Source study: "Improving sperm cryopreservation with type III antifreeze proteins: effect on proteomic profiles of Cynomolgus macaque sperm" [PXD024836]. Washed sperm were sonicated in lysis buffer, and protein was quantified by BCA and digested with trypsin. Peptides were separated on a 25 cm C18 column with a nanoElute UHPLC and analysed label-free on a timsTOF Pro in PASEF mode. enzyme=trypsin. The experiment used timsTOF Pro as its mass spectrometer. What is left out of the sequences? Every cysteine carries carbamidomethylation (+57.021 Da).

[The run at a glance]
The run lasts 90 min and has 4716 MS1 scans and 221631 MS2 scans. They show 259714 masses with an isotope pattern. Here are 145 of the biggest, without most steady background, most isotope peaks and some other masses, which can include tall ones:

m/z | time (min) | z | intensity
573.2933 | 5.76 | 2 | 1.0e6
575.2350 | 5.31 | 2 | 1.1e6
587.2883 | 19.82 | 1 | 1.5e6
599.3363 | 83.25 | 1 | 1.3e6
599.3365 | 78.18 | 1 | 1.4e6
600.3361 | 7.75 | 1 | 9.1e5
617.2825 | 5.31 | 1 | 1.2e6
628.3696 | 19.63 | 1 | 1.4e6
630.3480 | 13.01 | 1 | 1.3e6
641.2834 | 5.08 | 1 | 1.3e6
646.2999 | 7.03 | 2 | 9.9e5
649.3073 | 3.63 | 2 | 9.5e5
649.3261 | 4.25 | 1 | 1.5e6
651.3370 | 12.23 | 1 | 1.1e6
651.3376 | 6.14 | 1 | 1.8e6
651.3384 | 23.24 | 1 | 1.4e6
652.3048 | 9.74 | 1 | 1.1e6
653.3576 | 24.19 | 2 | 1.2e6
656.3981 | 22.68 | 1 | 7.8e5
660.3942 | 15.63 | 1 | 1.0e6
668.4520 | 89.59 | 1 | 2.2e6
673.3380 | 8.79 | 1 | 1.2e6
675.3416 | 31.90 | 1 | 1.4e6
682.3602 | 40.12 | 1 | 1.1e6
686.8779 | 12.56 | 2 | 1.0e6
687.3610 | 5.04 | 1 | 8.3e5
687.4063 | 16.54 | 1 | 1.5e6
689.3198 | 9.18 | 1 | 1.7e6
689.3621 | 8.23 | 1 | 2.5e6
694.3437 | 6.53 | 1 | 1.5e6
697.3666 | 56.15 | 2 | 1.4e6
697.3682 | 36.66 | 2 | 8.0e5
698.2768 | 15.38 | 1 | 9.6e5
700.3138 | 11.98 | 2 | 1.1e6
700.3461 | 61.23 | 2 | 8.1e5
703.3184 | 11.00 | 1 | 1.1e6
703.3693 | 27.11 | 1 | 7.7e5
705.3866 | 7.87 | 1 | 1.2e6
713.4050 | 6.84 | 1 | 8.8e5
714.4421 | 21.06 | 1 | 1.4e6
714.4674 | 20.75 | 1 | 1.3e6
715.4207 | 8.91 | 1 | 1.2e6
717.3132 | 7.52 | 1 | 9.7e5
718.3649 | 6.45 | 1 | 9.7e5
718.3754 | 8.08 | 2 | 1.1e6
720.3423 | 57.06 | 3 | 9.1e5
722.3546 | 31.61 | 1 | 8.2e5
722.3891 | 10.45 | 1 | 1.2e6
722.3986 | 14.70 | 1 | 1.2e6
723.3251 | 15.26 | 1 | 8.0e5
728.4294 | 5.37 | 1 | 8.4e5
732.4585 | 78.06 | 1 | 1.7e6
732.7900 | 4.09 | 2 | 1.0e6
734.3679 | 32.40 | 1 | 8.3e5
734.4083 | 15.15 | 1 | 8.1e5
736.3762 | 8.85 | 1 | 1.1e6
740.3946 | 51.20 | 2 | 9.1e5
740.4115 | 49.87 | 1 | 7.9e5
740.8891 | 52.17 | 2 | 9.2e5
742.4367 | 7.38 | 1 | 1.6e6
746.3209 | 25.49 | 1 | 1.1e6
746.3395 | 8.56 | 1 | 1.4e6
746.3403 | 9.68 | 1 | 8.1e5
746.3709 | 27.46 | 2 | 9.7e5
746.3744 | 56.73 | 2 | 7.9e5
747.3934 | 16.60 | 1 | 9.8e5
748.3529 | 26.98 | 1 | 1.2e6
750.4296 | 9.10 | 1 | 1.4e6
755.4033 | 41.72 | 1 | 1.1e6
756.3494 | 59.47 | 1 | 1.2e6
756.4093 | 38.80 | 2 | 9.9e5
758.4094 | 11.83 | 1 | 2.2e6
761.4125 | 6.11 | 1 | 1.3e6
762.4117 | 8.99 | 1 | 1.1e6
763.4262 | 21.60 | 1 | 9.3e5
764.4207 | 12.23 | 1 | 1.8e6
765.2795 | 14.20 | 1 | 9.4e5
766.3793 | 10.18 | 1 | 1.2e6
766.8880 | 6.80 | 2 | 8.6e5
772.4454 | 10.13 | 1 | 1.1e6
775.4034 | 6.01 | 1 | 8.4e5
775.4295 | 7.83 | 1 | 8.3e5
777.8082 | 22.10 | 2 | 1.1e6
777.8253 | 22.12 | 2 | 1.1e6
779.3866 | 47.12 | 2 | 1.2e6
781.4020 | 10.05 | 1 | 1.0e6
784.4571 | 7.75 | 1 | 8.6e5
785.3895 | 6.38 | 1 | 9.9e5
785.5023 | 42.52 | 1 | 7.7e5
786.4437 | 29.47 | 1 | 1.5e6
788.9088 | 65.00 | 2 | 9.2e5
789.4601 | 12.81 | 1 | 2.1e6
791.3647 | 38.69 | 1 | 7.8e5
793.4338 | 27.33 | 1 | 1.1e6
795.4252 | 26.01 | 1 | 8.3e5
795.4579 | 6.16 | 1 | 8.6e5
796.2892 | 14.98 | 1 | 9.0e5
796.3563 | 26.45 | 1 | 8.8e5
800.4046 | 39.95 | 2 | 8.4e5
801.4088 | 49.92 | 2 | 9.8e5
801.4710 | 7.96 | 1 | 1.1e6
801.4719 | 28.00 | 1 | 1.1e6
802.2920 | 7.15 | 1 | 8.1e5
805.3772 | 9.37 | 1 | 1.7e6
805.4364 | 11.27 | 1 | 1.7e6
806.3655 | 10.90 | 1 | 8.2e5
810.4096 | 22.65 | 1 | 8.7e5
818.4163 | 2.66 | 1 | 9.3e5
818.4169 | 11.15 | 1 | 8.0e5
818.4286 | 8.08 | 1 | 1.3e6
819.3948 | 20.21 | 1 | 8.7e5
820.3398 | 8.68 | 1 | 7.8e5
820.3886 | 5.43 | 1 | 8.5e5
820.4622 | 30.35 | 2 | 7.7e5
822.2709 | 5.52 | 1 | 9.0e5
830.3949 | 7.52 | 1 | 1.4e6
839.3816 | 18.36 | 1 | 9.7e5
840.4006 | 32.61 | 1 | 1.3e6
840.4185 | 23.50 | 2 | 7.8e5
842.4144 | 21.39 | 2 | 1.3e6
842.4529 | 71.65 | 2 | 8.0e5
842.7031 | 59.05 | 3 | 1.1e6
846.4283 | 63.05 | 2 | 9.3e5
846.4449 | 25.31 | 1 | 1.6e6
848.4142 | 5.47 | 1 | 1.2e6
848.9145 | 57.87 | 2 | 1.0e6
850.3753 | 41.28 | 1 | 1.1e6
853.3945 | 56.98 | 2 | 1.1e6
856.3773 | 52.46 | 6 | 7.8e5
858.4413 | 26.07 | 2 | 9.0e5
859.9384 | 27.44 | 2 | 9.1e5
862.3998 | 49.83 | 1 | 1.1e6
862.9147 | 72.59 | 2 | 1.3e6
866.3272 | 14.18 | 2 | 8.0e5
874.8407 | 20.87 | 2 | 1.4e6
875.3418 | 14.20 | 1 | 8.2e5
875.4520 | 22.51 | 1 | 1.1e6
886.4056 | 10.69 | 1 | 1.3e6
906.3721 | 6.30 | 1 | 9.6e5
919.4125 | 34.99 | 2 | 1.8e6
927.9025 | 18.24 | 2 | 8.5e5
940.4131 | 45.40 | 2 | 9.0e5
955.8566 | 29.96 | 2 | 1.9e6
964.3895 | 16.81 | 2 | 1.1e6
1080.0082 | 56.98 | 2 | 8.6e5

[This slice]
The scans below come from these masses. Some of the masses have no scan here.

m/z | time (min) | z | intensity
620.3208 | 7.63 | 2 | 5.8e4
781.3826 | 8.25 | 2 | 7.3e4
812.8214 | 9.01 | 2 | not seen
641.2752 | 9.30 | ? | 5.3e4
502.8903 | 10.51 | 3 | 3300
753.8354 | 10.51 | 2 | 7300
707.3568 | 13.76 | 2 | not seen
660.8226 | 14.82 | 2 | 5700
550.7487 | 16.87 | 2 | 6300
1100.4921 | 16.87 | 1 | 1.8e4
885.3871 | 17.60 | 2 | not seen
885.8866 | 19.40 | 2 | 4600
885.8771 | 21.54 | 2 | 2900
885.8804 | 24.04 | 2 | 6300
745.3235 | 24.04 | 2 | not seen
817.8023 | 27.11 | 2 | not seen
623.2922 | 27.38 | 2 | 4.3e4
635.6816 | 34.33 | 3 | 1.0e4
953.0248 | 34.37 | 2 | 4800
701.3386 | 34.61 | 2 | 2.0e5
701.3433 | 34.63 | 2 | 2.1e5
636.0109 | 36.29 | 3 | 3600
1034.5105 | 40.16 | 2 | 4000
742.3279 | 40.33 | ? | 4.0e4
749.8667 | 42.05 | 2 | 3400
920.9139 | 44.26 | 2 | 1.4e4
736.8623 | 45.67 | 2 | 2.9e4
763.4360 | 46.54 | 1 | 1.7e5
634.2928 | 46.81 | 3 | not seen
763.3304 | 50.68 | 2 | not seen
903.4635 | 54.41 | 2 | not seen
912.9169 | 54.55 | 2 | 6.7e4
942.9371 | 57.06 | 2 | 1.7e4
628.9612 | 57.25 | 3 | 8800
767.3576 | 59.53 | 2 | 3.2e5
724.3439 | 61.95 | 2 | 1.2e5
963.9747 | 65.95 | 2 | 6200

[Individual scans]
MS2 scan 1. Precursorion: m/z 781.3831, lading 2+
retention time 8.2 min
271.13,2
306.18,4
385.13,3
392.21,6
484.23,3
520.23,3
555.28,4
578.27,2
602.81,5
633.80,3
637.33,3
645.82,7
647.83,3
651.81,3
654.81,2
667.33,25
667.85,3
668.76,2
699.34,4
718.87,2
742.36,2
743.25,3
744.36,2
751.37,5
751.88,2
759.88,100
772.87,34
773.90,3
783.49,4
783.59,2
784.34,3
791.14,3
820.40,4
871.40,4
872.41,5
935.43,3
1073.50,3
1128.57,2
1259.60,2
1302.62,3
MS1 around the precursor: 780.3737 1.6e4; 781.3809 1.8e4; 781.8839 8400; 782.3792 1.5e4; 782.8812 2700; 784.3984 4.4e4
Likeliest peptide: GGDWRADLGEISASK
Confidence: about even
Fragment assignments:
271.13,2 <?>
306.18,4 <?>
385.13,3 <?>
392.21,6 <y(4)>
484.23,3 <?>
520.23,3 <b(10)-18^2>
555.28,4 <?>
578.27,2 <?>
602.81,5 <?>
633.80,3 <?>
637.33,3 <?>
645.82,7 <?>
647.83,3 <?>
651.81,3 <?>
654.81,2 <?>
667.33,25 <?>
667.85,3 <?>
668.76,2 <?>
699.34,4 <b(14)-18^2>
718.87,2 <?>
742.36,2 <?>
743.25,3 <?>
744.36,2 <y(14)-17^2>
751.37,5 <?>
751.88,2 <?>
759.88,100 <?>
772.87,34 <parent-17^2>
773.90,3 <?>
783.49,4 <?>
783.59,2 <?>
784.34,3 <?>
791.14,3 <?>
820.40,4 <?>
871.40,4 <b(8)>
872.41,5 <?>
935.43,3 <?>
1073.50,3 <?>
1128.57,2 <?>
1259.60,2 <?>
1302.62,3 <?>

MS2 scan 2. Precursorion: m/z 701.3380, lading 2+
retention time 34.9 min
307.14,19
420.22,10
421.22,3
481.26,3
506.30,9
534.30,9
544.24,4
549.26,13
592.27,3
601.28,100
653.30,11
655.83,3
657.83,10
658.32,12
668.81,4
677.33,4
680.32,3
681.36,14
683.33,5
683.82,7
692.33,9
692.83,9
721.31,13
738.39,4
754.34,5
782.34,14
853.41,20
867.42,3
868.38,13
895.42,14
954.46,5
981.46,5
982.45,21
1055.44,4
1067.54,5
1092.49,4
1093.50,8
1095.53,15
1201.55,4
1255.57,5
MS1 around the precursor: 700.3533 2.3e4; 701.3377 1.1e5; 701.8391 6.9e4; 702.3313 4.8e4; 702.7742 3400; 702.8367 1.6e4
Likeliest peptide: SLHT[Dehydrated]LFGDELCK
Confidence: highly likely
Fragment assignments:
307.14,19 <y(2)>
420.22,10 <y(3)>
421.22,3 <b(4)>
481.26,3 <?>
506.30,9 <a(5)>
534.30,9 <b(5)>
544.24,4 <?>
549.26,13 <y(4)>
592.27,3 <y(10)-18^2>
601.28,100 <y(10)^2>
653.30,11 <?>
655.83,3 <?>
657.83,10 <y(11)^2>
658.32,12 <y(11)^2 isotope>
668.81,4 <?>
677.33,4 <?>
680.32,3 <?>
681.36,14 <b(6)>
683.33,5 <?>
683.82,7 <?>
692.33,9 <parent-18^2>
692.83,9 <parent-17^2>
721.31,13 <y(6)>
738.39,4 <b(7)>
754.34,5 <?>
782.34,14 <?>
853.41,20 <b(8)>
867.42,3 <?>
868.38,13 <y(7)>
895.42,14 <?>
954.46,5 <a(9)>
981.46,5 <y(8)>
982.45,21 <b(9)>
1055.44,4 <?>
1067.54,5 <a(10)>
1092.49,4 <?>
1093.50,8 <?>
1095.53,15 <b(10)>
1201.55,4 <y(10)>
1255.57,5 <b(11)>

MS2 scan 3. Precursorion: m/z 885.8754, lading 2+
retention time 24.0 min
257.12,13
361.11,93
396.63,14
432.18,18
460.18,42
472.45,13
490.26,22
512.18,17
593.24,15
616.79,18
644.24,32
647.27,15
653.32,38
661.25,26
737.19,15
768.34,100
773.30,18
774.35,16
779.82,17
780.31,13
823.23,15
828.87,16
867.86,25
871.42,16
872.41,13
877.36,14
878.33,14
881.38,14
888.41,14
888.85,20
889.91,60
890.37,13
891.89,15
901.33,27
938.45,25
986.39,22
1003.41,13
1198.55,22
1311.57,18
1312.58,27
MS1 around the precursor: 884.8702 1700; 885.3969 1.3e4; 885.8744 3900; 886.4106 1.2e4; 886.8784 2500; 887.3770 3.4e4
Likeliest peptide: N[Deamidated]MNVNSGDGIDYSQQK
Confidence: about even
Other candidates: NMN[Deamidated]VNSGDGIDYSQQK (about even)
These differ only in where the modification sits.
Fragment assignments (best match):
257.12,13 <int(QQ)>
361.11,93 <b(3)>
396.63,14 <?>
432.18,18 <a(4)>
460.18,42 <b(4)>
472.45,13 <?>
490.26,22 <y(4)>
512.18,17 <?>
593.24,15 <?>
616.79,18 <?>
644.24,32 <b(6)-17>
647.27,15 <y(12)-18^2>
653.32,38 <y(5)>
661.25,26 <b(6)>
737.19,15 <?>
768.34,100 <y(6)>
773.30,18 <?>
774.35,16 <?>
779.82,17 <?>
780.31,13 <?>
823.23,15 <?>
828.87,16 <?>
867.86,25 <?>
871.42,16 <?>
872.41,13 <?>
877.36,14 <parent-17^2>
878.33,14 <?>
881.38,14 <?>
888.41,14 <?>
888.85,20 <?>
889.91,60 <?>
890.37,13 <?>
891.89,15 <?>
901.33,27 <?>
938.45,25 <y(8)>
986.39,22 <b(10)-17>
1003.41,13 <b(10)>
1198.55,22 <?>
1311.57,18 <y(12)>
1312.58,27 <y(12) isotope>

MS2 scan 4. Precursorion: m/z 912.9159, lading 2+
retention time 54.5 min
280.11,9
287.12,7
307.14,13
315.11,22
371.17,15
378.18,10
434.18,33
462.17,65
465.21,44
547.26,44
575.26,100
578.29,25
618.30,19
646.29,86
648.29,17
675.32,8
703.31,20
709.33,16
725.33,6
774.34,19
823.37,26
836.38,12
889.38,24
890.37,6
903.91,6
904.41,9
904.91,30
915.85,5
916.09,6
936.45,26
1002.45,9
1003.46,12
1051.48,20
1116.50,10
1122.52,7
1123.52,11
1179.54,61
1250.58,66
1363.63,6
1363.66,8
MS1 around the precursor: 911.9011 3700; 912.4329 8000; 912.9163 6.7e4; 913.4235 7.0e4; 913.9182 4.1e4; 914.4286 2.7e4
Likeliest peptide: PGCFIAGADINMLSACK
Confidence: highly likely
Fragment assignments:
280.11,9 <?>
287.12,7 <a(3)>
307.14,13 <y(2)>
315.11,22 <b(3)>
371.17,15 <?>
378.18,10 <y(3)>
434.18,33 <a(4)>
462.17,65 <b(4)>
465.21,44 <y(4)>
547.26,44 <a(5)>
575.26,100 <b(5)>
578.29,25 <y(5)>
618.30,19 <a(6)>
646.29,86 <b(6)>
648.29,17 <?>
675.32,8 <a(7)>
703.31,20 <b(7)>
709.33,16 <y(6)>
725.33,6 <?>
774.34,19 <b(8)>
823.37,26 <y(7)>
836.38,12 <?>
889.38,24 <b(9)>
890.37,6 <?>
903.91,6 <parent-18^2>
904.41,9 <parent-17^2>
904.91,30 <?>
915.85,5 <?>
916.09,6 <?>
936.45,26 <y(8)>
1002.45,9 <b(10)>
1003.46,12 <b(10) isotope>
1051.48,20 <y(9)>
1116.50,10 <b(11)>
1122.52,7 <y(10)>
1123.52,11 <?>
1179.54,61 <y(11)>
1250.58,66 <y(12)>
1363.63,6 <?>
1363.66,8 <y(13)>

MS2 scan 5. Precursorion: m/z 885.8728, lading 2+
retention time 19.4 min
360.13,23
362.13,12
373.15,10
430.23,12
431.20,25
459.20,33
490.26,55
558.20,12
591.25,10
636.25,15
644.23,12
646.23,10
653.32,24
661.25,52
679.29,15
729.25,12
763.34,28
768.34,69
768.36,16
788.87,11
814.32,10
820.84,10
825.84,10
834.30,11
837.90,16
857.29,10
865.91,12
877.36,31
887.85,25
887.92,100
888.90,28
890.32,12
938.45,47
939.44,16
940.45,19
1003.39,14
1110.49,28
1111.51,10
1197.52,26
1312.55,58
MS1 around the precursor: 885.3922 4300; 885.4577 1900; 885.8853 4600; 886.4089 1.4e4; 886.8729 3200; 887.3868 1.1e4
Likeliest peptide: NMNVN[Deamidated]SGDGIDYSQQK
Confidence: almost certain
Fragment assignments:
360.13,23 <b(3)>
362.13,12 <?>
373.15,10 <?>
430.23,12 <?>
431.20,25 <a(4)>
459.20,33 <b(4)>
490.26,55 <y(4)>
558.20,12 <?>
591.25,10 <?>
636.25,15 <?>
644.23,12 <b(6)-17>
646.23,10 <?>
653.32,24 <y(5)>
661.25,52 <b(6)>
679.29,15 <?>
729.25,12 <?>
763.34,28 <y(14)^2>
768.34,69 <y(6)>
768.36,16 <?>
788.87,11 <?>
814.32,10 <?>
820.84,10 <?>
825.84,10 <?>
834.30,11 <?>
837.90,16 <?>
857.29,10 <?>
865.91,12 <?>
877.36,31 <parent-17^2>
887.85,25 <?>
887.92,100 <?>
888.90,28 <?>
890.32,12 <b(9)>
938.45,47 <y(8)>
939.44,16 <?>
940.45,19 <?>
1003.39,14 <?>
1110.49,28 <y(10)>
1111.51,10 <?>
1197.52,26 <y(11)>
1312.55,58 <y(12)>

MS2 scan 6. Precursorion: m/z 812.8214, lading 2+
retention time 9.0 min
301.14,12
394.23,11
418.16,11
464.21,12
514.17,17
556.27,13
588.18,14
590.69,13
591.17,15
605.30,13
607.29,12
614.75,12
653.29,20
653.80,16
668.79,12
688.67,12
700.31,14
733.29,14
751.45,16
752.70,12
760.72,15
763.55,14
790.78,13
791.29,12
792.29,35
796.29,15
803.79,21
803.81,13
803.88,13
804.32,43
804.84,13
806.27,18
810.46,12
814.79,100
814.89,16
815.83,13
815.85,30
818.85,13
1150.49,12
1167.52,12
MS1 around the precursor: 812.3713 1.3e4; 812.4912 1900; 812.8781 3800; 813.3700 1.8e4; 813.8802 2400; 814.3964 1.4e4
Likeliest peptide: CCHSESSTACLNAK
Confidence: about even
Fragment assignments:
301.14,12 <?>
394.23,11 <?>
418.16,11 <?>
464.21,12 <?>
514.17,17 <?>
556.27,13 <?>
588.18,14 <?>
590.69,13 <b(10)^2>
591.17,15 <?>
605.30,13 <y(5)>
607.29,12 <?>
614.75,12 <?>
653.29,20 <?>
653.80,16 <?>
668.79,12 <?>
688.67,12 <?>
700.31,14 <?>
733.29,14 <?>
751.45,16 <?>
752.70,12 <?>
760.72,15 <?>
763.55,14 <?>
790.78,13 <?>
791.29,12 <?>
792.29,35 <?>
796.29,15 <?>
803.79,21 <?>
803.81,13 <parent-18^2>
803.88,13 <?>
804.32,43 <parent-17^2>
804.84,13 <?>
806.27,18 <?>
810.46,12 <?>
814.79,100 <?>
814.89,16 <?>
815.83,13 <?>
815.85,30 <?>
818.85,13 <?>
1150.49,12 <y(11)-17>
1167.52,12 <y(11)>

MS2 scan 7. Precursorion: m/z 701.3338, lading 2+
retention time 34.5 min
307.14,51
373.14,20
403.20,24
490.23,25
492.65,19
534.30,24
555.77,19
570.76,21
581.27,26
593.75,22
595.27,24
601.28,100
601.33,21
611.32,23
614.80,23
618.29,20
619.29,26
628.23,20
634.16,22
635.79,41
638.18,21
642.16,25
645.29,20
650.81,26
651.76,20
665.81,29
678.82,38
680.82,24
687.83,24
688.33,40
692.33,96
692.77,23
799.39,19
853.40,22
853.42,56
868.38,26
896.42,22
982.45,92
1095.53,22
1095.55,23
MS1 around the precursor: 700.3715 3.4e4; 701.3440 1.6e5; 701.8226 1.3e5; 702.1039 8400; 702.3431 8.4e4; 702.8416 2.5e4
Likeliest peptide: no reliable match

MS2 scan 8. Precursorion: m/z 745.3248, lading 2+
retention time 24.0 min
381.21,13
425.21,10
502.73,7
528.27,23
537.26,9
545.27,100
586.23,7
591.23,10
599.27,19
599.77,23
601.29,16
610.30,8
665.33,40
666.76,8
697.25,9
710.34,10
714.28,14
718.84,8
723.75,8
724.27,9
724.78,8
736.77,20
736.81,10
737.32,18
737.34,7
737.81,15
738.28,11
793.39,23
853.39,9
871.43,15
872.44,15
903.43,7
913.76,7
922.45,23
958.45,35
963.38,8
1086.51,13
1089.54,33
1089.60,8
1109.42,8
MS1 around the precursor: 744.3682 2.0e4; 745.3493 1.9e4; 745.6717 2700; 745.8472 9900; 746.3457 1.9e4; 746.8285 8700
Likeliest peptide: CQ[Ammonia-loss]EPAQQHFFSK
Confidence: about even
Fragment assignments:
381.21,13 <y(3)>
425.21,10 <int(PAQQ)>
502.73,7 <?>
528.27,23 <y(4)>
537.26,9 <?>
545.27,100 <y(9)^2>
586.23,7 <?>
591.23,10 <?>
599.27,19 <?>
599.77,23 <?>
601.29,16 <y(10)-17^2>
610.30,8 <?>
665.33,40 <y(5)>
666.76,8 <?>
697.25,9 <b(6)>
710.34,10 <?>
714.28,14 <?>
718.84,8 <?>
723.75,8 <?>
724.27,9 <?>
724.78,8 <?>
736.77,20 <?>
736.81,10 <parent-17^2>
737.32,18 <?>
737.34,7 <?>
737.81,15 <?>
738.28,11 <?>
793.39,23 <y(6)>
853.39,9 <?>
871.43,15 <?>
872.44,15 <?>
903.43,7 <y(7)-18>
913.76,7 <?>
922.45,23 <?>
958.45,35 <?>
963.38,8 <?>
1086.51,13 <?>
1089.54,33 <y(9)>
1089.60,8 <?>
1109.42,8 <b(9)>

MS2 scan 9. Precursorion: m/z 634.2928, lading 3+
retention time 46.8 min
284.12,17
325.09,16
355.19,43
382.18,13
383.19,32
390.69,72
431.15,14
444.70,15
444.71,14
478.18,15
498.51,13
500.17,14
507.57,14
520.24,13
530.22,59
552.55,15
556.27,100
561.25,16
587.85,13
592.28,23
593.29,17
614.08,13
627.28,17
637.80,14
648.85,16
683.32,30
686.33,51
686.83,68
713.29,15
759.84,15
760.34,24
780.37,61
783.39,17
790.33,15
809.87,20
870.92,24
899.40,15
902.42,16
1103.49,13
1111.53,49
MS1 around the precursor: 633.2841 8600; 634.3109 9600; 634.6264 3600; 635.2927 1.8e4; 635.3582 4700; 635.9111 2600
Likeliest peptide: PADVM[Oxidation]PYPPHPPCPPGR
Confidence: highly likely
Fragment assignments:
284.12,17 <b(3)>
325.09,16 <?>
355.19,43 <a(4)>
382.18,13 <y(7)-17^2>
383.19,32 <b(4)>
390.69,72 <y(7)^2>
431.15,14 <?>
444.70,15 <?>
444.71,14 <?>
478.18,15 <?>
498.51,13 <?>
500.17,14 <?>
507.57,14 <?>
520.24,13 <?>
530.22,59 <b(5)>
552.55,15 <?>
556.27,100 <y(10)^2>
561.25,16 <b(10)^2>
587.85,13 <?>
592.28,23 <int(PYPPH)>
593.29,17 <?>
614.08,13 <?>
627.28,17 <b(6)>
637.80,14 <y(11)^2>
648.85,16 <?>
683.32,30 <y(6)>
686.33,51 <y(12)^2>
686.83,68 <y(12)^2 isotope>
713.29,15 <?>
759.84,15 <y(13)^2>
760.34,24 <y(13)^2 isotope>
780.37,61 <y(7)>
783.39,17 <?>
790.33,15 <b(7)>
809.87,20 <?>
870.92,24 <?>
899.40,15 <?>
902.42,16 <?>
1103.49,13 <b(10)-18>
1111.53,49 <y(10)>

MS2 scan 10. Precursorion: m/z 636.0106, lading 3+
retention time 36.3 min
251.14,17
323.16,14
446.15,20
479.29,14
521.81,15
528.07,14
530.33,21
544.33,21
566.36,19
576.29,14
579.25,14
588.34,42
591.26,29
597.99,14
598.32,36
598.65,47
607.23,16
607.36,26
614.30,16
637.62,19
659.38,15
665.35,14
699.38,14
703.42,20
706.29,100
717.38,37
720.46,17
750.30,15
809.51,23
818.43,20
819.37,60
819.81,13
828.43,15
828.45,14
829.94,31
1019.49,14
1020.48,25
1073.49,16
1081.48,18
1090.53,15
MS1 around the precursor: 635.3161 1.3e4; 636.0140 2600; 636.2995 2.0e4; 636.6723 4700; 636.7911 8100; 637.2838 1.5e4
Likeliest peptide: LHGGLKPLASLLN[Deamidated]NTDNK
Confidence: more likely than not
Other candidates: LHGGLKPLASLLNNTDN[Deamidated]K (less likely)
These differ only in where the modification sits.
Fragment assignments (best match):
251.14,17 <b(2)>
323.16,14 <?>
446.15,20 <int(N[Deamidated]NTD)>
479.29,14 <b(10)-17^2>
521.81,15 <?>
528.07,14 <?>
530.33,21 <?>
544.33,21 <b(11)^2>
566.36,19 <?>
576.29,14 <?>
579.25,14 <?>
588.34,42 <b(6)-18>
591.26,29 <y(5)>
597.99,14 <?>
598.32,36 <y(17)^3>
598.65,47 <y(17)^3 isotope>
607.23,16 <?>
607.36,26 <?>
614.30,16 <?>
637.62,19 <?>
659.38,15 <?>
665.35,14 <?>
699.38,14 <?>
703.42,20 <b(7)>
706.29,100 <y(6)>
717.38,37 <?>
720.46,17 <?>
750.30,15 <?>
809.51,23 <?>
818.43,20 <?>
819.37,60 <y(7)>
819.81,13 <?>
828.43,15 <?>
828.45,14 <y(16)^2>
829.94,31 <?>
1019.49,14 <y(9)>
1020.48,25 <?>
1073.49,16 <y(10)-17>
1081.48,18 <?>
1090.53,15 <y(10)>

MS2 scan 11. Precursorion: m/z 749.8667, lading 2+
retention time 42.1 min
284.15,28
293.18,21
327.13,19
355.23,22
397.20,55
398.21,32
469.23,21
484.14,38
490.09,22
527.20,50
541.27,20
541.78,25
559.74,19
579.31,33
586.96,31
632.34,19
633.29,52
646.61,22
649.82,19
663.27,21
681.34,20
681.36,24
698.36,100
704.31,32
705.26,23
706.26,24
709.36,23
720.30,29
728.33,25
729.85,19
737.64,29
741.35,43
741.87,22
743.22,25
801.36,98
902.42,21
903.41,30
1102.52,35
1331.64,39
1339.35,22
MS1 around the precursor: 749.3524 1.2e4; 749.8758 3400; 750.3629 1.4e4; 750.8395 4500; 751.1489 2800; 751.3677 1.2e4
Likeliest peptide: PALDSLTPANEDQK
Confidence: highly likely
Fragment assignments:
284.15,28 <?>
293.18,21 <?>
327.13,19 <?>
355.23,22 <?>
397.20,55 <b(4)>
398.21,32 <?>
469.23,21 <?>
484.14,38 <?>
490.09,22 <?>
527.20,50 <int(PANED)>
541.27,20 <?>
541.78,25 <?>
559.74,19 <?>
579.31,33 <b(6)-18>
586.96,31 <?>
632.34,19 <?>
633.29,52 <y(5)>
646.61,22 <?>
649.82,19 <?>
663.27,21 <?>
681.34,20 <?>
681.36,24 <?>
698.36,100 <b(7)>
704.31,32 <y(6)>
705.26,23 <?>
706.26,24 <?>
709.36,23 <?>
720.30,29 <?>
728.33,25 <?>
729.85,19 <?>
737.64,29 <?>
741.35,43 <parent-17^2>
741.87,22 <?>
743.22,25 <?>
801.36,98 <y(7)>
902.42,21 <y(8)>
903.41,30 <?>
1102.52,35 <y(10)>
1331.64,39 <?>
1339.35,22 <?>

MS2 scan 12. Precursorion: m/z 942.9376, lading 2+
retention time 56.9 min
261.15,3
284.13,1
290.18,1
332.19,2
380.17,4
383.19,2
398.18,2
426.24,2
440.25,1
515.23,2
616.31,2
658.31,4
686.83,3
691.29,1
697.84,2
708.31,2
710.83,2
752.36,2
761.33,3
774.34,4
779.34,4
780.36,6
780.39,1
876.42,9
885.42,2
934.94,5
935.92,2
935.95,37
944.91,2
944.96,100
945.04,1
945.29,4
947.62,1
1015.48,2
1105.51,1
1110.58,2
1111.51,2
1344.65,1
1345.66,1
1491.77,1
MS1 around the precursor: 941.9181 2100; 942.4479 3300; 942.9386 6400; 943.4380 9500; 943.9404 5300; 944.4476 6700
Against scan 9, the neutral mass is about 16.00 Da lighter. Recurring here: scan 9's b(3) and b(4). Shifted by that mass: scan 9's b(7) to 774.34.
Likeliest peptide: PADVMPYPPHPPCPPGR
Confidence: about even
Fragment assignments:
261.15,3 <?>
284.13,1 <b(3)>
290.18,1 <?>
332.19,2 <?>
380.17,4 <?>
383.19,2 <b(4)>
398.18,2 <?>
426.24,2 <y(4)>
440.25,1 <?>
515.23,2 <?>
616.31,2 <?>
658.31,4 <?>
686.83,3 <?>
691.29,1 <?>
697.84,2 <?>
708.31,2 <?>
710.83,2 <?>
752.36,2 <?>
761.33,3 <?>
774.34,4 <b(7)>
779.34,4 <?>
780.36,6 <?>
780.39,1 <y(7)>
876.42,9 <?>
885.42,2 <y(16)-18^2>
934.94,5 <?>
935.92,2 <?>
935.95,37 <?>
944.91,2 <?>
944.96,100 <?>
945.04,1 <?>
945.29,4 <?>
947.62,1 <?>
1015.48,2 <?>
1105.51,1 <b(10)>
1110.58,2 <?>
1111.51,2 <?>
1344.65,1 <?>
1345.66,1 <?>
1491.77,1 <?>

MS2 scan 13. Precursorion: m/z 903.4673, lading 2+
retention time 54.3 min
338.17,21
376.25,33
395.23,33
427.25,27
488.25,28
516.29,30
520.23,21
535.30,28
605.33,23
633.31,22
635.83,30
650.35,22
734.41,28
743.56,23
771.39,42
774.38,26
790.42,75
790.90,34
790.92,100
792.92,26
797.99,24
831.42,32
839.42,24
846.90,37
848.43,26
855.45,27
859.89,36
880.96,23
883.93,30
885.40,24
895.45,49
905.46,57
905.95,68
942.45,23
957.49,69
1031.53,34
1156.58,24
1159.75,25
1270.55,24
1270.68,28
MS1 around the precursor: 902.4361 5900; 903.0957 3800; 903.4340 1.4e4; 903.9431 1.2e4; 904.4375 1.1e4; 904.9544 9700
Likeliest peptide: PEPVNLQASVTASHDLK
Confidence: more likely than not
Fragment assignments:
338.17,21 <?>
376.25,33 <?>
395.23,33 <?>
427.25,27 <?>
488.25,28 <?>
516.29,30 <?>
520.23,21 <?>
535.30,28 <?>
605.33,23 <?>
633.31,22 <?>
635.83,30 <?>
650.35,22 <b(6)>
734.41,28 <?>
743.56,23 <?>
771.39,42 <y(7)>
774.38,26 <?>
790.42,75 <y(15)^2>
790.90,34 <?>
790.92,100 <y(15)^2 isotope>
792.92,26 <?>
797.99,24 <?>
831.42,32 <b(8)-18>
839.42,24 <?>
846.90,37 <?>
848.43,26 <?>
855.45,27 <?>
859.89,36 <?>
880.96,23 <?>
883.93,30 <?>
885.40,24 <?>
895.45,49 <?>
905.46,57 <?>
905.95,68 <?>
942.45,23 <?>
957.49,69 <y(9)>
1031.53,34 <?>
1156.58,24 <y(11)>
1159.75,25 <?>
1270.55,24 <?>
1270.68,28 <?>

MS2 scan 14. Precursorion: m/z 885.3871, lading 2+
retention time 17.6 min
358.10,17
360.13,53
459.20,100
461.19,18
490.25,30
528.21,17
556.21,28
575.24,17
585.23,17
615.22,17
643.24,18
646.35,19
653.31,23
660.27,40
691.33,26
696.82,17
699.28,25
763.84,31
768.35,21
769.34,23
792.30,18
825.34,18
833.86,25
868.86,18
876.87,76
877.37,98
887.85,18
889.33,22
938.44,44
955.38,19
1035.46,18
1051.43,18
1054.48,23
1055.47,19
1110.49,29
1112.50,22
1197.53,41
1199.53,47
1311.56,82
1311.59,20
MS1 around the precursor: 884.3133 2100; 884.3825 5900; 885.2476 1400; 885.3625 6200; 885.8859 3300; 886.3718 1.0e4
Compared with scan 5, this peptide measures about 0.97 Da lighter. The peaks in common include scan 5's b(3), b(4), y(4), y(5), y(6), y(8), y(10) and y(11). Shifted by that mass: that scan's y(12) to 1311.56.
Likeliest peptide: NMNVNSGDGIDYSQQK
Confidence: highly likely
Fragment assignments:
358.10,17 <?>
360.13,53 <b(3)>
459.20,100 <b(4)>
461.19,18 <?>
490.25,30 <y(4)>
528.21,17 <?>
556.21,28 <b(5)-17>
575.24,17 <?>
585.23,17 <?>
615.22,17 <?>
643.24,18 <b(6)-17>
646.35,19 <?>
653.31,23 <y(5)>
660.27,40 <b(6)>
691.33,26 <?>
696.82,17 <y(13)-18^2>
699.28,25 <b(7)-18>
763.84,31 <?>
768.35,21 <y(6)>
769.34,23 <?>
792.30,18 <?>
825.34,18 <?>
833.86,25 <?>
868.86,18 <?>
876.87,76 <parent-17^2>
877.37,98 <parent-17^2 isotope>
887.85,18 <?>
889.33,22 <b(9)>
938.44,44 <y(8)>
955.38,19 <?>
1035.46,18 <y(9)-18>
1051.43,18 <?>
1054.48,23 <?>
1055.47,19 <?>
1110.49,29 <y(10)>
1112.50,22 <?>
1197.53,41 <y(11)>
1199.53,47 <?>
1311.56,82 <y(12)>
1311.59,20 <?>

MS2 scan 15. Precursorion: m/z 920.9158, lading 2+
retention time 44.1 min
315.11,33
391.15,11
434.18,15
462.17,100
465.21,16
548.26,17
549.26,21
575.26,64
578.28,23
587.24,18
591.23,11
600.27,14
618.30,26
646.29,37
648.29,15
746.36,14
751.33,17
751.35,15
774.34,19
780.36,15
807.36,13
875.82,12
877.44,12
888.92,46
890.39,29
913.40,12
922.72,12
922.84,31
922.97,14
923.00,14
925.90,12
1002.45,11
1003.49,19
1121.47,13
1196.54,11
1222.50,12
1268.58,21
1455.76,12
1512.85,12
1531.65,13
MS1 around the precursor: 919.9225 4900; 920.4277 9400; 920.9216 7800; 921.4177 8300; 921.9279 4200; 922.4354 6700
Against scan 4, this peptide measures about 16.00 Da heavier. Recurring here: scan 4's b(3), b(4), b(5), b(6), b(8), b(10), y(4) and y(5).
Likeliest peptide: PGCFIAGADINM[Oxidation]LSACK
Confidence: more likely than not
Fragment assignments:
315.11,33 <b(3)>
391.15,11 <?>
434.18,15 <a(4)>
462.17,100 <b(4)>
465.21,16 <y(4)>
548.26,17 <?>
549.26,21 <?>
575.26,64 <b(5)>
578.28,23 <y(5)>
587.24,18 <?>
591.23,11 <?>
600.27,14 <?>
618.30,26 <a(6)>
646.29,37 <b(6)>
648.29,15 <?>
746.36,14 <a(8)>
751.33,17 <?>
751.35,15 <?>
774.34,19 <b(8)>
780.36,15 <?>
807.36,13 <?>
875.82,12 <?>
877.44,12 <?>
888.92,46 <parent-64^2>
890.39,29 <?>
913.40,12 <?>
922.72,12 <?>
922.84,31 <?>
922.97,14 <?>
923.00,14 <?>
925.90,12 <?>
1002.45,11 <b(10)>
1003.49,19 <?>
1121.47,13 <y(10)-17>
1196.54,11 <?>
1222.50,12 <?>
1268.58,21 <?>
1455.76,12 <?>
1512.85,12 <?>
1531.65,13 <?>

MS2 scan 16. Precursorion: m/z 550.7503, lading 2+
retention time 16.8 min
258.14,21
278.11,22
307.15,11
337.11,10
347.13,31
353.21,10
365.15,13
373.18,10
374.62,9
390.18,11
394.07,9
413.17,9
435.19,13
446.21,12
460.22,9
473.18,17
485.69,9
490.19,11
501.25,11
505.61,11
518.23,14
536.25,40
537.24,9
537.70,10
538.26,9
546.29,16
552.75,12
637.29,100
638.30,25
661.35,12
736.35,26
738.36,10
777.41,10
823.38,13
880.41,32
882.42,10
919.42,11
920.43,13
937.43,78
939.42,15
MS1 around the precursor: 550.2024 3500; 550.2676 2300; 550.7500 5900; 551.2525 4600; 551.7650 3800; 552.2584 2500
Likeliest peptide: YGGSVTGATCK
Confidence: almost certain
Fragment assignments:
258.14,21 <int(VTG)>
278.11,22 <b(3)>
307.15,11 <y(2)>
337.11,10 <?>
347.13,31 <b(4)-18>
353.21,10 <?>
365.15,13 <b(4)>
373.18,10 <?>
374.62,9 <?>
390.18,11 <y(3)-18>
394.07,9 <?>
413.17,9 <?>
435.19,13 <?>
446.21,12 <b(5)-18>
460.22,9 <y(10)-18^2>
473.18,17 <?>
485.69,9 <?>
490.19,11 <?>
501.25,11 <?>
505.61,11 <?>
518.23,14 <y(5)-18>
536.25,40 <y(5)>
537.24,9 <?>
537.70,10 <?>
538.26,9 <?>
546.29,16 <?>
552.75,12 <?>
637.29,100 <y(6)>
638.30,25 <?>
661.35,12 <?>
736.35,26 <y(7)>
738.36,10 <?>
777.41,10 <?>
823.38,13 <y(8)>
880.41,32 <y(9)>
882.42,10 <?>
919.42,11 <y(10)-18>
920.43,13 <?>
937.43,78 <y(10)>
939.42,15 <?>

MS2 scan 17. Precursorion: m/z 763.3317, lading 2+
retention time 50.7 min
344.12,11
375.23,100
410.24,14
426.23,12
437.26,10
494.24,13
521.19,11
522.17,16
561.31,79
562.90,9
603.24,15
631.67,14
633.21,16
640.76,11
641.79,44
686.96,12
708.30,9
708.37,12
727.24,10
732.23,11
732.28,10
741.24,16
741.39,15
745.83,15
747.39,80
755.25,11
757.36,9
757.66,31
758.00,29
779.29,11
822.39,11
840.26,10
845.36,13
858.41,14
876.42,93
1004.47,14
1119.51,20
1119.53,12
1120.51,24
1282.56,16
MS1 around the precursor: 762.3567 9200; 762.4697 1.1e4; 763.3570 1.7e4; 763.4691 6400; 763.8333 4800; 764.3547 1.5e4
Likeliest peptide: ENYN[Deamidated]QEWWSLR
Confidence: highly likely
Other candidates: ENYNQ[Deamidated]EWWSLR (less likely)
These differ only in where the modification sits.
Fragment assignments (best match):
344.12,11 <?>
375.23,100 <y(3)>
410.24,14 <?>
426.23,12 <?>
437.26,10 <?>
494.24,13 <y(7)-17^2>
521.19,11 <int(NYN[Deamidated]Q)>
522.17,16 <b(4)>
561.31,79 <y(4)>
562.90,9 <?>
603.24,15 <?>
631.67,14 <?>
633.21,16 <b(5)-17>
640.76,11 <?>
641.79,44 <y(9)^2>
686.96,12 <?>
708.30,9 <?>
708.37,12 <?>
727.24,10 <?>
732.23,11 <?>
732.28,10 <?>
741.24,16 <?>
741.39,15 <?>
745.83,15 <?>
747.39,80 <y(5)>
755.25,11 <?>
757.36,9 <?>
757.66,31 <?>
758.00,29 <?>
779.29,11 <b(6)>
822.39,11 <?>
840.26,10 <?>
845.36,13 <?>
858.41,14 <y(6)-18>
876.42,93 <y(6)>
1004.47,14 <y(7)>
1119.51,20 <?>
1119.53,12 <y(8)>
1120.51,24 <?>
1282.56,16 <y(9)>

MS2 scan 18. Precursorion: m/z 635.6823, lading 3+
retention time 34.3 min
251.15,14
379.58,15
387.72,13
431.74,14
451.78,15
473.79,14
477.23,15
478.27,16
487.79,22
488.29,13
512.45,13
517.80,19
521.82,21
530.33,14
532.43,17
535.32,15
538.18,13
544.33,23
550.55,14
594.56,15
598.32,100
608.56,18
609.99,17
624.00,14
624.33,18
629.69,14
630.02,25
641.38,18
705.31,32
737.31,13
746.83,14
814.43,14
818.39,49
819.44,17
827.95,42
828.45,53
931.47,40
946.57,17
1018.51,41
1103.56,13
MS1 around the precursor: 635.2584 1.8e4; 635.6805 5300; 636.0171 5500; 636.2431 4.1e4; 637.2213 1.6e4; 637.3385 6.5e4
Likeliest peptide: LHGGLKPLASLLNNTDNK
Confidence: highly likely
Fragment assignments:
251.15,14 <b(2)>
379.58,15 <?>
387.72,13 <?>
431.74,14 <?>
451.78,15 <?>
473.79,14 <?>
477.23,15 <y(4)>
478.27,16 <b(5)>
487.79,22 <b(10)^2>
488.29,13 <?>
512.45,13 <?>
517.80,19 <?>
521.82,21 <?>
530.33,14 <?>
532.43,17 <?>
535.32,15 <?>
538.18,13 <?>
544.33,23 <b(11)^2>
550.55,14 <?>
594.56,15 <?>
598.32,100 <?>
608.56,18 <?>
609.99,17 <?>
624.00,14 <?>
624.33,18 <?>
629.69,14 <parent-18^3>
630.02,25 <parent-17^3>
641.38,18 <?>
705.31,32 <y(6)>
737.31,13 <?>
746.83,14 <?>
814.43,14 <b(16)-17^2>
818.39,49 <y(7)>
819.44,17 <y(16)-17^2>
827.95,42 <y(16)^2>
828.45,53 <y(16)^2 isotope>
931.47,40 <y(8)>
946.57,17 <?>
1018.51,41 <y(9)>
1103.56,13 <?>

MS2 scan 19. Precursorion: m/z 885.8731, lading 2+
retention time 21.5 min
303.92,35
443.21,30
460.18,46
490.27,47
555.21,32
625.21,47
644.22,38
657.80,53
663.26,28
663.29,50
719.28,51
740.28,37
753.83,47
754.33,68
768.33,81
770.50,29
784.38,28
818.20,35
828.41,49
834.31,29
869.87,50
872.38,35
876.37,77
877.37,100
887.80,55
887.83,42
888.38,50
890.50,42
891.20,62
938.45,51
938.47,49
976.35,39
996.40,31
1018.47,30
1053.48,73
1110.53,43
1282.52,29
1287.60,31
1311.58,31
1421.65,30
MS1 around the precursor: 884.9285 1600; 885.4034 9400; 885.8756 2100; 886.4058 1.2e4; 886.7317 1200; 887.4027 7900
Likeliest peptide: N[Deamidated]MNVNSGDGIDYSQQK
Confidence: less likely
Other candidates: NMN[Deamidated]VNSGDGIDYSQQK (less likely)
These differ only in where the modification sits.
Fragment assignments (best match):
303.92,35 <?>
443.21,30 <?>
460.18,46 <b(4)>
490.27,47 <y(4)>
555.21,32 <?>
625.21,47 <?>
644.22,38 <b(6)-17>
657.80,53 <?>
663.26,28 <?>
663.29,50 <?>
719.28,51 <?>
740.28,37 <?>
753.83,47 <?>
754.33,68 <y(14)-17^2>
768.33,81 <?>
770.50,29 <?>
784.38,28 <?>
818.20,35 <?>
828.41,49 <?>
834.31,29 <?>
869.87,50 <?>
872.38,35 <?>
876.37,77 <?>
877.37,100 <parent-17^2>
887.80,55 <?>
887.83,42 <?>
888.38,50 <?>
890.50,42 <?>
891.20,62 <?>
938.45,51 <y(8)>
938.47,49 <?>
976.35,39 <?>
996.40,31 <?>
1018.47,30 <?>
1053.48,73 <y(9)>
1110.53,43 <y(10)>
1282.52,29 <?>
1287.60,31 <?>
1311.58,31 <y(12)>
1421.65,30 <?>

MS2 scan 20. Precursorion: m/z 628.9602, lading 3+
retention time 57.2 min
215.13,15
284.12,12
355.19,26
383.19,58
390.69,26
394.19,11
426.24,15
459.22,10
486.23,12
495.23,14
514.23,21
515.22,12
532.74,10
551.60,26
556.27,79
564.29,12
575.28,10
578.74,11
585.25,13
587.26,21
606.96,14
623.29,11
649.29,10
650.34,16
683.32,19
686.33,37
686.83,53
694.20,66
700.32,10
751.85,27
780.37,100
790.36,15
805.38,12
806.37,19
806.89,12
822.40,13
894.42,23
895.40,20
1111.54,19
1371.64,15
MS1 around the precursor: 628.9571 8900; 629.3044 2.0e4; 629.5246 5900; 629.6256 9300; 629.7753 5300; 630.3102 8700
Compared with scan 9, the neutral mass is about 16.00 Da lighter. The peaks in common include that scan's b(3), b(4), y(6), y(7), y(7)^2, y(10), y(10)^2 and y(12)^2. Shifted by that mass, divided by the ion's charge: that scan's b(5) to 514.23, y(13)^2 to 751.85.
Likeliest peptide: PADVMPYPPHPPCPPGR
Confidence: almost certain
Fragment assignments:
215.13,15 <?>
284.12,12 <b(3)>
355.19,26 <a(4)>
383.19,58 <b(4)>
390.69,26 <y(7)^2>
394.19,11 <?>
426.24,15 <y(4)>
459.22,10 <y(8)^2>
486.23,12 <?>
495.23,14 <int(YPPH)>
514.23,21 <b(5)>
515.22,12 <?>
532.74,10 <?>
551.60,26 <?>
556.27,79 <y(10)^2>
564.29,12 <?>
575.28,10 <?>
578.74,11 <?>
585.25,13 <?>
587.26,21 <?>
606.96,14 <?>
623.29,11 <parent-17^3>
649.29,10 <?>
650.34,16 <?>
683.32,19 <y(6)>
686.33,37 <y(12)^2>
686.83,53 <?>
694.20,66 <?>
700.32,10 <?>
751.85,27 <y(13)^2>
780.37,100 <y(7)>
790.36,15 <?>
805.38,12 <?>
806.37,19 <?>
806.89,12 <?>
822.40,13 <?>
894.42,23 <y(16)^2>
895.40,20 <?>
1111.54,19 <y(10)>
1371.64,15 <y(12)>

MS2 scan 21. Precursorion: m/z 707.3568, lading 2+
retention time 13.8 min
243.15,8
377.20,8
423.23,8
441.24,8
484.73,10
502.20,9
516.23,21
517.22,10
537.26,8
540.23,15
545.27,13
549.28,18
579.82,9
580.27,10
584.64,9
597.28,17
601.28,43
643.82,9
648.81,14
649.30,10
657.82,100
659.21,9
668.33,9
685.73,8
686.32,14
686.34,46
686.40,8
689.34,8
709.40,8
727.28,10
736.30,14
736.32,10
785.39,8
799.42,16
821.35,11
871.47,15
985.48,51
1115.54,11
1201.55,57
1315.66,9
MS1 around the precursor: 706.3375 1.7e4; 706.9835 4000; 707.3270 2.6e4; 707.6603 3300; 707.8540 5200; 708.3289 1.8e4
Likeliest peptide: VLSEDAIHTATEK
Confidence: almost certain
Fragment assignments:
243.15,8 <?>
377.20,8 <y(3)>
423.23,8 <int(AIHT)>
441.24,8 <?>
484.73,10 <y(9)-17^2>
502.20,9 <?>
516.23,21 <?>
517.22,10 <?>
537.26,8 <?>
540.23,15 <?>
545.27,13 <?>
549.28,18 <y(5)>
579.82,9 <?>
580.27,10 <?>
584.64,9 <?>
597.28,17 <b(6)-18>
601.28,43 <y(11)^2>
643.82,9 <?>
648.81,14 <y(12)-18^2>
649.30,10 <y(12)-17^2>
657.82,100 <y(12)^2>
659.21,9 <?>
668.33,9 <y(6)-18>
685.73,8 <?>
686.32,14 <?>
686.34,46 <y(6)>
686.40,8 <?>
689.34,8 <?>
709.40,8 <?>
727.28,10 <?>
736.30,14 <?>
736.32,10 <?>
785.39,8 <?>
799.42,16 <y(7)>
821.35,11 <?>
871.47,15 <?>
985.48,51 <y(9)>
1115.54,11 <?>
1201.55,57 <y(11)>
1315.66,9 <?>

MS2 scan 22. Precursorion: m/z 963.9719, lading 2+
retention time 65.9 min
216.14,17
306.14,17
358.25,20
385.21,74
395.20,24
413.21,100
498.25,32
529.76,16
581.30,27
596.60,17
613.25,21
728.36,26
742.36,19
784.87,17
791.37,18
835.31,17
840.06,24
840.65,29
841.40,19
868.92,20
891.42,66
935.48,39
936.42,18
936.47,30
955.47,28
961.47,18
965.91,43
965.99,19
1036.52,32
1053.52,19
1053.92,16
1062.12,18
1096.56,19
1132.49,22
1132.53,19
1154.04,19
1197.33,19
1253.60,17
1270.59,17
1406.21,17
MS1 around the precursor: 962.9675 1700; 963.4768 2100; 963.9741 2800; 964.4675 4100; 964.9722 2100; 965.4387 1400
Likeliest peptide: AGGAGVPAFYTPTGYGTLVQ
Confidence: highly likely
Fragment assignments:
216.14,17 <?>
306.14,17 <?>
358.25,20 <?>
385.21,74 <a(6)>
395.20,24 <b(6)-18>
413.21,100 <b(6)>
498.25,32 <?>
529.76,16 <?>
581.30,27 <b(8)>
596.60,17 <?>
613.25,21 <?>
728.36,26 <b(9)>
742.36,19 <?>
784.87,17 <?>
791.37,18 <?>
835.31,17 <?>
840.06,24 <?>
840.65,29 <?>
841.40,19 <?>
868.92,20 <?>
891.42,66 <b(10)>
935.48,39 <y(9)>
936.42,18 <?>
936.47,30 <?>
955.47,28 <parent-17^2>
961.47,18 <?>
965.91,43 <?>
965.99,19 <?>
1036.52,32 <y(10)>
1053.52,19 <?>
1053.92,16 <?>
1062.12,18 <?>
1096.56,19 <?>
1132.49,22 <?>
1132.53,19 <?>
1154.04,19 <?>
1197.33,19 <?>
1253.60,17 <?>
1270.59,17 <?>
1406.21,17 <?>

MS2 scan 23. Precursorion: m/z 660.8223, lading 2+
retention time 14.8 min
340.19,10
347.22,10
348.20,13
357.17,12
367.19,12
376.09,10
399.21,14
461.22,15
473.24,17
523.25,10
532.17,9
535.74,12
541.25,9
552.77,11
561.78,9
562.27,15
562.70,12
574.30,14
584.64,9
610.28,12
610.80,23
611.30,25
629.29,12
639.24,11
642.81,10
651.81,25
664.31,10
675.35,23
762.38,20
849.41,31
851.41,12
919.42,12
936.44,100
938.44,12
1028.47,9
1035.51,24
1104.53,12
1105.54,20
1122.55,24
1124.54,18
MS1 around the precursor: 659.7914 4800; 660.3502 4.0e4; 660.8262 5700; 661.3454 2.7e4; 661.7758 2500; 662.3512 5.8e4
Likeliest peptide: TPSVSSSLYSHR
Confidence: almost certain
Fragment assignments:
340.19,10 <?>
347.22,10 <?>
348.20,13 <?>
357.17,12 <?>
367.19,12 <b(4)-18>
376.09,10 <?>
399.21,14 <y(3)>
461.22,15 <?>
473.24,17 <?>
523.25,10 <?>
532.17,9 <?>
535.74,12 <?>
541.25,9 <b(6)-18>
552.77,11 <y(10)-18^2>
561.78,9 <y(10)^2>
562.27,15 <y(4)>
562.70,12 <?>
574.30,14 <?>
584.64,9 <?>
610.28,12 <?>
610.80,23 <?>
611.30,25 <?>
629.29,12 <?>
639.24,11 <?>
642.81,10 <?>
651.81,25 <parent-18^2>
664.31,10 <?>
675.35,23 <y(5)>
762.38,20 <y(6)>
849.41,31 <y(7)>
851.41,12 <?>
919.42,12 <y(8)-17>
936.44,100 <y(8)>
938.44,12 <?>
1028.47,9 <?>
1035.51,24 <y(9)>
1104.53,12 <y(10)-18>
1105.54,20 <?>
1122.55,24 <y(10)>
1124.54,18 <?>

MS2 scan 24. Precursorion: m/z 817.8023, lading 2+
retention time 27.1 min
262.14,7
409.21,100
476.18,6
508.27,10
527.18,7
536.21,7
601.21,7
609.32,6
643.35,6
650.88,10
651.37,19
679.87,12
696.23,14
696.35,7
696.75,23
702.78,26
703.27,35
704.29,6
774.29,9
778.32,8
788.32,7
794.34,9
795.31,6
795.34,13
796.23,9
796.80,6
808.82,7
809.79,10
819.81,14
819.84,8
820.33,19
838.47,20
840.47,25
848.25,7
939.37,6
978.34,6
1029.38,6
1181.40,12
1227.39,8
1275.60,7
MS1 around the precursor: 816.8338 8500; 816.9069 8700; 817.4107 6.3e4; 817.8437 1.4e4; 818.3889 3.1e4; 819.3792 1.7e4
Likeliest peptide: DDPHACYS[Phospho]TVFDK
Confidence: about even
Other candidates: DDPHACY[Phospho]STVFDK (less likely)
These differ only in where the modification sits.
Fragment assignments (best match):
262.14,7 <y(2)>
409.21,100 <y(3)>
476.18,6 <?>
508.27,10 <y(4)>
527.18,7 <?>
536.21,7 <b(5)>
601.21,7 <?>
609.32,6 <y(5)>
643.35,6 <?>
650.88,10 <?>
651.37,19 <?>
679.87,12 <?>
696.23,14 <b(6)>
696.35,7 <?>
696.75,23 <?>
702.78,26 <y(11)^2>
703.27,35 <y(11)^2 isotope>
704.29,6 <?>
774.29,9 <?>
778.32,8 <?>
788.32,7 <?>
794.34,9 <?>
795.31,6 <?>
795.34,13 <?>
796.23,9 <?>
796.80,6 <?>
808.82,7 <?>
809.79,10 <?>
819.81,14 <?>
819.84,8 <?>
820.33,19 <?>
838.47,20 <?>
840.47,25 <?>
848.25,7 <?>
939.37,6 <y(7)>
978.34,6 <?>
1029.38,6 <b(9)-98>
1181.40,12 <?>
1227.39,8 <?>
1275.60,7 <?>

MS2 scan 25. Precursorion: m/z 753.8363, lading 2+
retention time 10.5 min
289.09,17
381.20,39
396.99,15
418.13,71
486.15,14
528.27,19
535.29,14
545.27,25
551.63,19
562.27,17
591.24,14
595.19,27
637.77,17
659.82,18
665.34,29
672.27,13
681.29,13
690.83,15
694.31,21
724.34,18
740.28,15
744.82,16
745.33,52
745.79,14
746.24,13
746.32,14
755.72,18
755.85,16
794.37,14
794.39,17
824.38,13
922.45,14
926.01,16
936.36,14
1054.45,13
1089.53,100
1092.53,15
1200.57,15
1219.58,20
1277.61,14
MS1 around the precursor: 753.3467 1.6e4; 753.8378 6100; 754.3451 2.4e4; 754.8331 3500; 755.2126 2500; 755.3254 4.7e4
Likeliest peptide: CQEPAQQHFFSK
Confidence: highly likely
Fragment assignments:
289.09,17 <b(2)>
381.20,39 <y(3)>
396.99,15 <?>
418.13,71 <b(3)>
486.15,14 <?>
528.27,19 <y(4)>
535.29,14 <?>
545.27,25 <y(9)^2>
551.63,19 <?>
562.27,17 <?>
591.24,14 <?>
595.19,27 <?>
637.77,17 <?>
659.82,18 <?>
665.34,29 <y(5)>
672.27,13 <b(11)-17^2>
681.29,13 <?>
690.83,15 <?>
694.31,21 <?>
724.34,18 <?>
740.28,15 <?>
744.82,16 <parent-18^2>
745.33,52 <parent-17^2>
745.79,14 <?>
746.24,13 <?>
746.32,14 <?>
755.72,18 <?>
755.85,16 <?>
794.37,14 <?>
794.39,17 <?>
824.38,13 <?>
922.45,14 <?>
926.01,16 <?>
936.36,14 <?>
1054.45,13 <?>
1089.53,100 <y(9)>
1092.53,15 <?>
1200.57,15 <y(10)-18>
1219.58,20 <?>
1277.61,14 <?>

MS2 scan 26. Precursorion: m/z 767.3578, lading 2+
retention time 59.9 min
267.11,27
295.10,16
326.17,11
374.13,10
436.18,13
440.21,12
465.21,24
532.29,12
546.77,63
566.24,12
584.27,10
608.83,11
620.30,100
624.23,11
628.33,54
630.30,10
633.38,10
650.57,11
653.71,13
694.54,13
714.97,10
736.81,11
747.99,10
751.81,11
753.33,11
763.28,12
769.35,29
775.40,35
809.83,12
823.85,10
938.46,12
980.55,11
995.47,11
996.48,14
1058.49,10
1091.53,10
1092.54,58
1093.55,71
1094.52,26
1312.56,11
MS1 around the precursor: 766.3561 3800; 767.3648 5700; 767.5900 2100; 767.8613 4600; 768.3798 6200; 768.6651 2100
Likeliest peptide: MYFPGYFPNELR
Confidence: highly likely
Fragment assignments:
267.11,27 <a(2)>
295.10,16 <b(2)>
326.17,11 <?>
374.13,10 <?>
436.18,13 <?>
440.21,12 <?>
465.21,24 <int(YFPG)>
532.29,12 <?>
546.77,63 <y(9)^2>
566.24,12 <?>
584.27,10 <?>
608.83,11 <?>
620.30,100 <y(10)^2>
624.23,11 <?>
628.33,54 <y(5)>
630.30,10 <?>
633.38,10 <?>
650.57,11 <?>
653.71,13 <?>
694.54,13 <?>
714.97,10 <?>
736.81,11 <?>
747.99,10 <?>
751.81,11 <?>
753.33,11 <?>
763.28,12 <?>
769.35,29 <?>
775.40,35 <y(6)>
809.83,12 <?>
823.85,10 <?>
938.46,12 <y(7)>
980.55,11 <?>
995.47,11 <y(8)>
996.48,14 <y(8) isotope>
1058.49,10 <?>
1091.53,10 <?>
1092.54,58 <y(9)>
1093.55,71 <y(9) isotope>
1094.52,26 <?>
1312.56,11 <?>

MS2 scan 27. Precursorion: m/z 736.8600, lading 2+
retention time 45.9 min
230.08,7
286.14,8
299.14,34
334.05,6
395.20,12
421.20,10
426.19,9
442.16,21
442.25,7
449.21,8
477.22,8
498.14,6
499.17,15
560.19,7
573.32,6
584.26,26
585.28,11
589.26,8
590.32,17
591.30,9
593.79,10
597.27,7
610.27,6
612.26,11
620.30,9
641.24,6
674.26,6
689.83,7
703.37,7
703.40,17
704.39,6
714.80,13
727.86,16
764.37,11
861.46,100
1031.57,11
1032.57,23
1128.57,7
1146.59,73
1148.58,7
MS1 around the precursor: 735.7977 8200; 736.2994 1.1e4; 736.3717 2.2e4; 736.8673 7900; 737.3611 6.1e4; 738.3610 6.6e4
Likeliest peptide: YYDGLGTILNSEK
Confidence: almost certain
Fragment assignments:
230.08,7 <?>
286.14,8 <int(DGL)>
299.14,34 <a(2)>
334.05,6 <?>
395.20,12 <?>
421.20,10 <?>
426.19,9 <?>
442.16,21 <b(3)>
442.25,7 <?>
449.21,8 <?>
477.22,8 <?>
498.14,6 <?>
499.17,15 <b(4)>
560.19,7 <?>
573.32,6 <?>
584.26,26 <a(5)>
585.28,11 <?>
589.26,8 <?>
590.32,17 <y(5)>
591.30,9 <?>
593.79,10 <?>
597.27,7 <?>
610.27,6 <?>
612.26,11 <b(5)>
620.30,9 <?>
641.24,6 <?>
674.26,6 <?>
689.83,7 <?>
703.37,7 <?>
703.40,17 <y(6)>
704.39,6 <?>
714.80,13 <?>
727.86,16 <parent-18^2>
764.37,11 <?>
861.46,100 <y(8)>
1031.57,11 <y(10)>
1032.57,23 <?>
1128.57,7 <y(11)-18>
1146.59,73 <y(11)>
1148.58,7 <?>

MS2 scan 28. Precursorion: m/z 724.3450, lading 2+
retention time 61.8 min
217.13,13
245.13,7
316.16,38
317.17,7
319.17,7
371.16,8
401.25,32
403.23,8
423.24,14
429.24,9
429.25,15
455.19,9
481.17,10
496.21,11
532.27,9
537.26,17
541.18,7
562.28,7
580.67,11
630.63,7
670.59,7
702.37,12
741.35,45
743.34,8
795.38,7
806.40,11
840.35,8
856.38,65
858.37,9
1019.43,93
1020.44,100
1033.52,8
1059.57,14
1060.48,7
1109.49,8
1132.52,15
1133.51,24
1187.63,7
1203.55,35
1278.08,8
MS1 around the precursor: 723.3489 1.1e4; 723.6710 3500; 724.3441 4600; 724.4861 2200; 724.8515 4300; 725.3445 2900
Likeliest peptide: MLAIYDGFDGFAK
Confidence: almost certain
Fragment assignments:
217.13,13 <a(2)>
245.13,7 <b(2)>
316.16,38 <b(3)>
317.17,7 <?>
319.17,7 <?>
371.16,8 <?>
401.25,32 <a(4)>
403.23,8 <?>
423.24,14 <?>
429.24,9 <?>
429.25,15 <b(4)>
455.19,9 <?>
481.17,10 <?>
496.21,11 <?>
532.27,9 <?>
537.26,17 <y(5)>
541.18,7 <?>
562.28,7 <?>
580.67,11 <?>
630.63,7 <?>
670.59,7 <?>
702.37,12 <?>
741.35,45 <y(7)>
743.34,8 <?>
795.38,7 <?>
806.40,11 <?>
840.35,8 <?>
856.38,65 <y(8)>
858.37,9 <?>
1019.43,93 <y(9)>
1020.44,100 <y(9) isotope>
1033.52,8 <?>
1059.57,14 <?>
1060.48,7 <?>
1109.49,8 <?>
1132.52,15 <y(10)>
1133.51,24 <?>
1187.63,7 <?>
1203.55,35 <y(11)>
1278.08,8 <?>

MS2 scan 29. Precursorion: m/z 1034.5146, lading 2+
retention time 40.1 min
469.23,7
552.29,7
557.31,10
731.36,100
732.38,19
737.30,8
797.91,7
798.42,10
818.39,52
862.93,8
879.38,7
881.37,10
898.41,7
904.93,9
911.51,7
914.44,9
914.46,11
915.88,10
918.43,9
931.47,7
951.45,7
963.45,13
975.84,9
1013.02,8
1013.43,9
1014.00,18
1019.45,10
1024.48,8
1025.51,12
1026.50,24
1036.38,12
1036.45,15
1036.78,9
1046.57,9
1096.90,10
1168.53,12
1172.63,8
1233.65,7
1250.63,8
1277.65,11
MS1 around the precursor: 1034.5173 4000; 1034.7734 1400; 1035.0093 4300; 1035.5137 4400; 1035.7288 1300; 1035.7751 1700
Likeliest peptide: LETMYK[Carbamyl]SQLLSPGQTSNK
Confidence: less likely
Fragment assignments:
469.23,7 <?>
552.29,7 <?>
557.31,10 <?>
731.36,100 <y(7)>
732.38,19 <?>
737.30,8 <?>
797.91,7 <?>
798.42,10 <?>
818.39,52 <y(8)>
862.93,8 <y(15)^2>
879.38,7 <b(7)-17>
881.37,10 <?>
898.41,7 <?>
904.93,9 <y(16)-17^2>
911.51,7 <?>
914.44,9 <?>
914.46,11 <y(9)-17>
915.88,10 <?>
918.43,9 <?>
931.47,7 <y(9)>
951.45,7 <?>
963.45,13 <?>
975.84,9 <?>
1013.02,8 <?>
1013.43,9 <?>
1014.00,18 <?>
1019.45,10 <?>
1024.48,8 <b(8)>
1025.51,12 <parent-18^2>
1026.50,24 <?>
1036.38,12 <?>
1036.45,15 <?>
1036.78,9 <?>
1046.57,9 <?>
1096.90,10 <?>
1168.53,12 <?>
1172.63,8 <y(11)>
1233.65,7 <?>
1250.63,8 <b(10)>
1277.65,11 <?>

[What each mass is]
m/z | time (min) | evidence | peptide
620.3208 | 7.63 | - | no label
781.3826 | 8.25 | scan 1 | GGDWRADLGEISASK (uncertain)
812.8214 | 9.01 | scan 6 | CCHSESSTACLNAK (uncertain)
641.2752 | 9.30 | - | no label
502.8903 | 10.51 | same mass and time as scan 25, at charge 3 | CQEPAQQHFFSK
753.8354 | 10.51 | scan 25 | CQEPAQQHFFSK
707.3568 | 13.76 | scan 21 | VLSEDAIHTATEK
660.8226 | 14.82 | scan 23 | TPSVSSSLYSHR
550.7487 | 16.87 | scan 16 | YGGSVTGATCK
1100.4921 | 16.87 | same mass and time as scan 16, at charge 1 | YGGSVTGATCK
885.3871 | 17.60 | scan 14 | NMNVNSGDGIDYSQQK
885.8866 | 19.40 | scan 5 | NMNVN[Deamidated]SGDGIDYSQQK
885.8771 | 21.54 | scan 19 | N[Deamidated]MNVNSGDGIDYSQQK (only a guess)
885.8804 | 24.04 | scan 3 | N[Deamidated]MNVNSGDGIDYSQQK (site uncertain)
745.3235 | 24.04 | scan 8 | CQ[Ammonia-loss]EPAQQHFFSK (only a guess)
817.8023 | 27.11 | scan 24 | DDPHACYS[Phospho]TVFDK (site uncertain)
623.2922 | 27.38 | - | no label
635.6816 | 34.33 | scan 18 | LHGGLKPLASLLNNTDNK
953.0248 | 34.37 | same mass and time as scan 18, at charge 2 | LHGGLKPLASLLNNTDNK
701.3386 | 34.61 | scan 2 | SLHT[Dehydrated]LFGDELCK
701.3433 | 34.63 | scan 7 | no label
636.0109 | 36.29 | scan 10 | LHGGLKPLASLLN[Deamidated]NTDNK (site uncertain)
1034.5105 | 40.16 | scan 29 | LETMYK[Carbamyl]SQLLSPGQTSNK (only a guess)
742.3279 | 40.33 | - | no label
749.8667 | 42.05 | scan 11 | PALDSLTPANEDQK
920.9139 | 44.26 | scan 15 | PGCFIAGADINM[Oxidation]LSACK (uncertain)
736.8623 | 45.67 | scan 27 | YYDGLGTILNSEK
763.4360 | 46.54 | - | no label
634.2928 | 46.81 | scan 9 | PADVM[Oxidation]PYPPHPPCPPGR
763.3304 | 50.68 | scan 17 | ENYN[Deamidated]QEWWSLR (site uncertain)
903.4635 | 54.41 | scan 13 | PEPVNLQASVTASHDLK (uncertain)
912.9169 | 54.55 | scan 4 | PGCFIAGADINMLSACK
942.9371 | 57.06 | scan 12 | PADVMPYPPHPPCPPGR (uncertain)
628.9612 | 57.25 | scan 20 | PADVMPYPPHPPCPPGR
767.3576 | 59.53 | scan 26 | MYFPGYFPNELR
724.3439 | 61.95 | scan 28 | MLAIYDGFDGFAK
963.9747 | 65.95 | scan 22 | AGGAGVPAFYTPTGYGTLVQ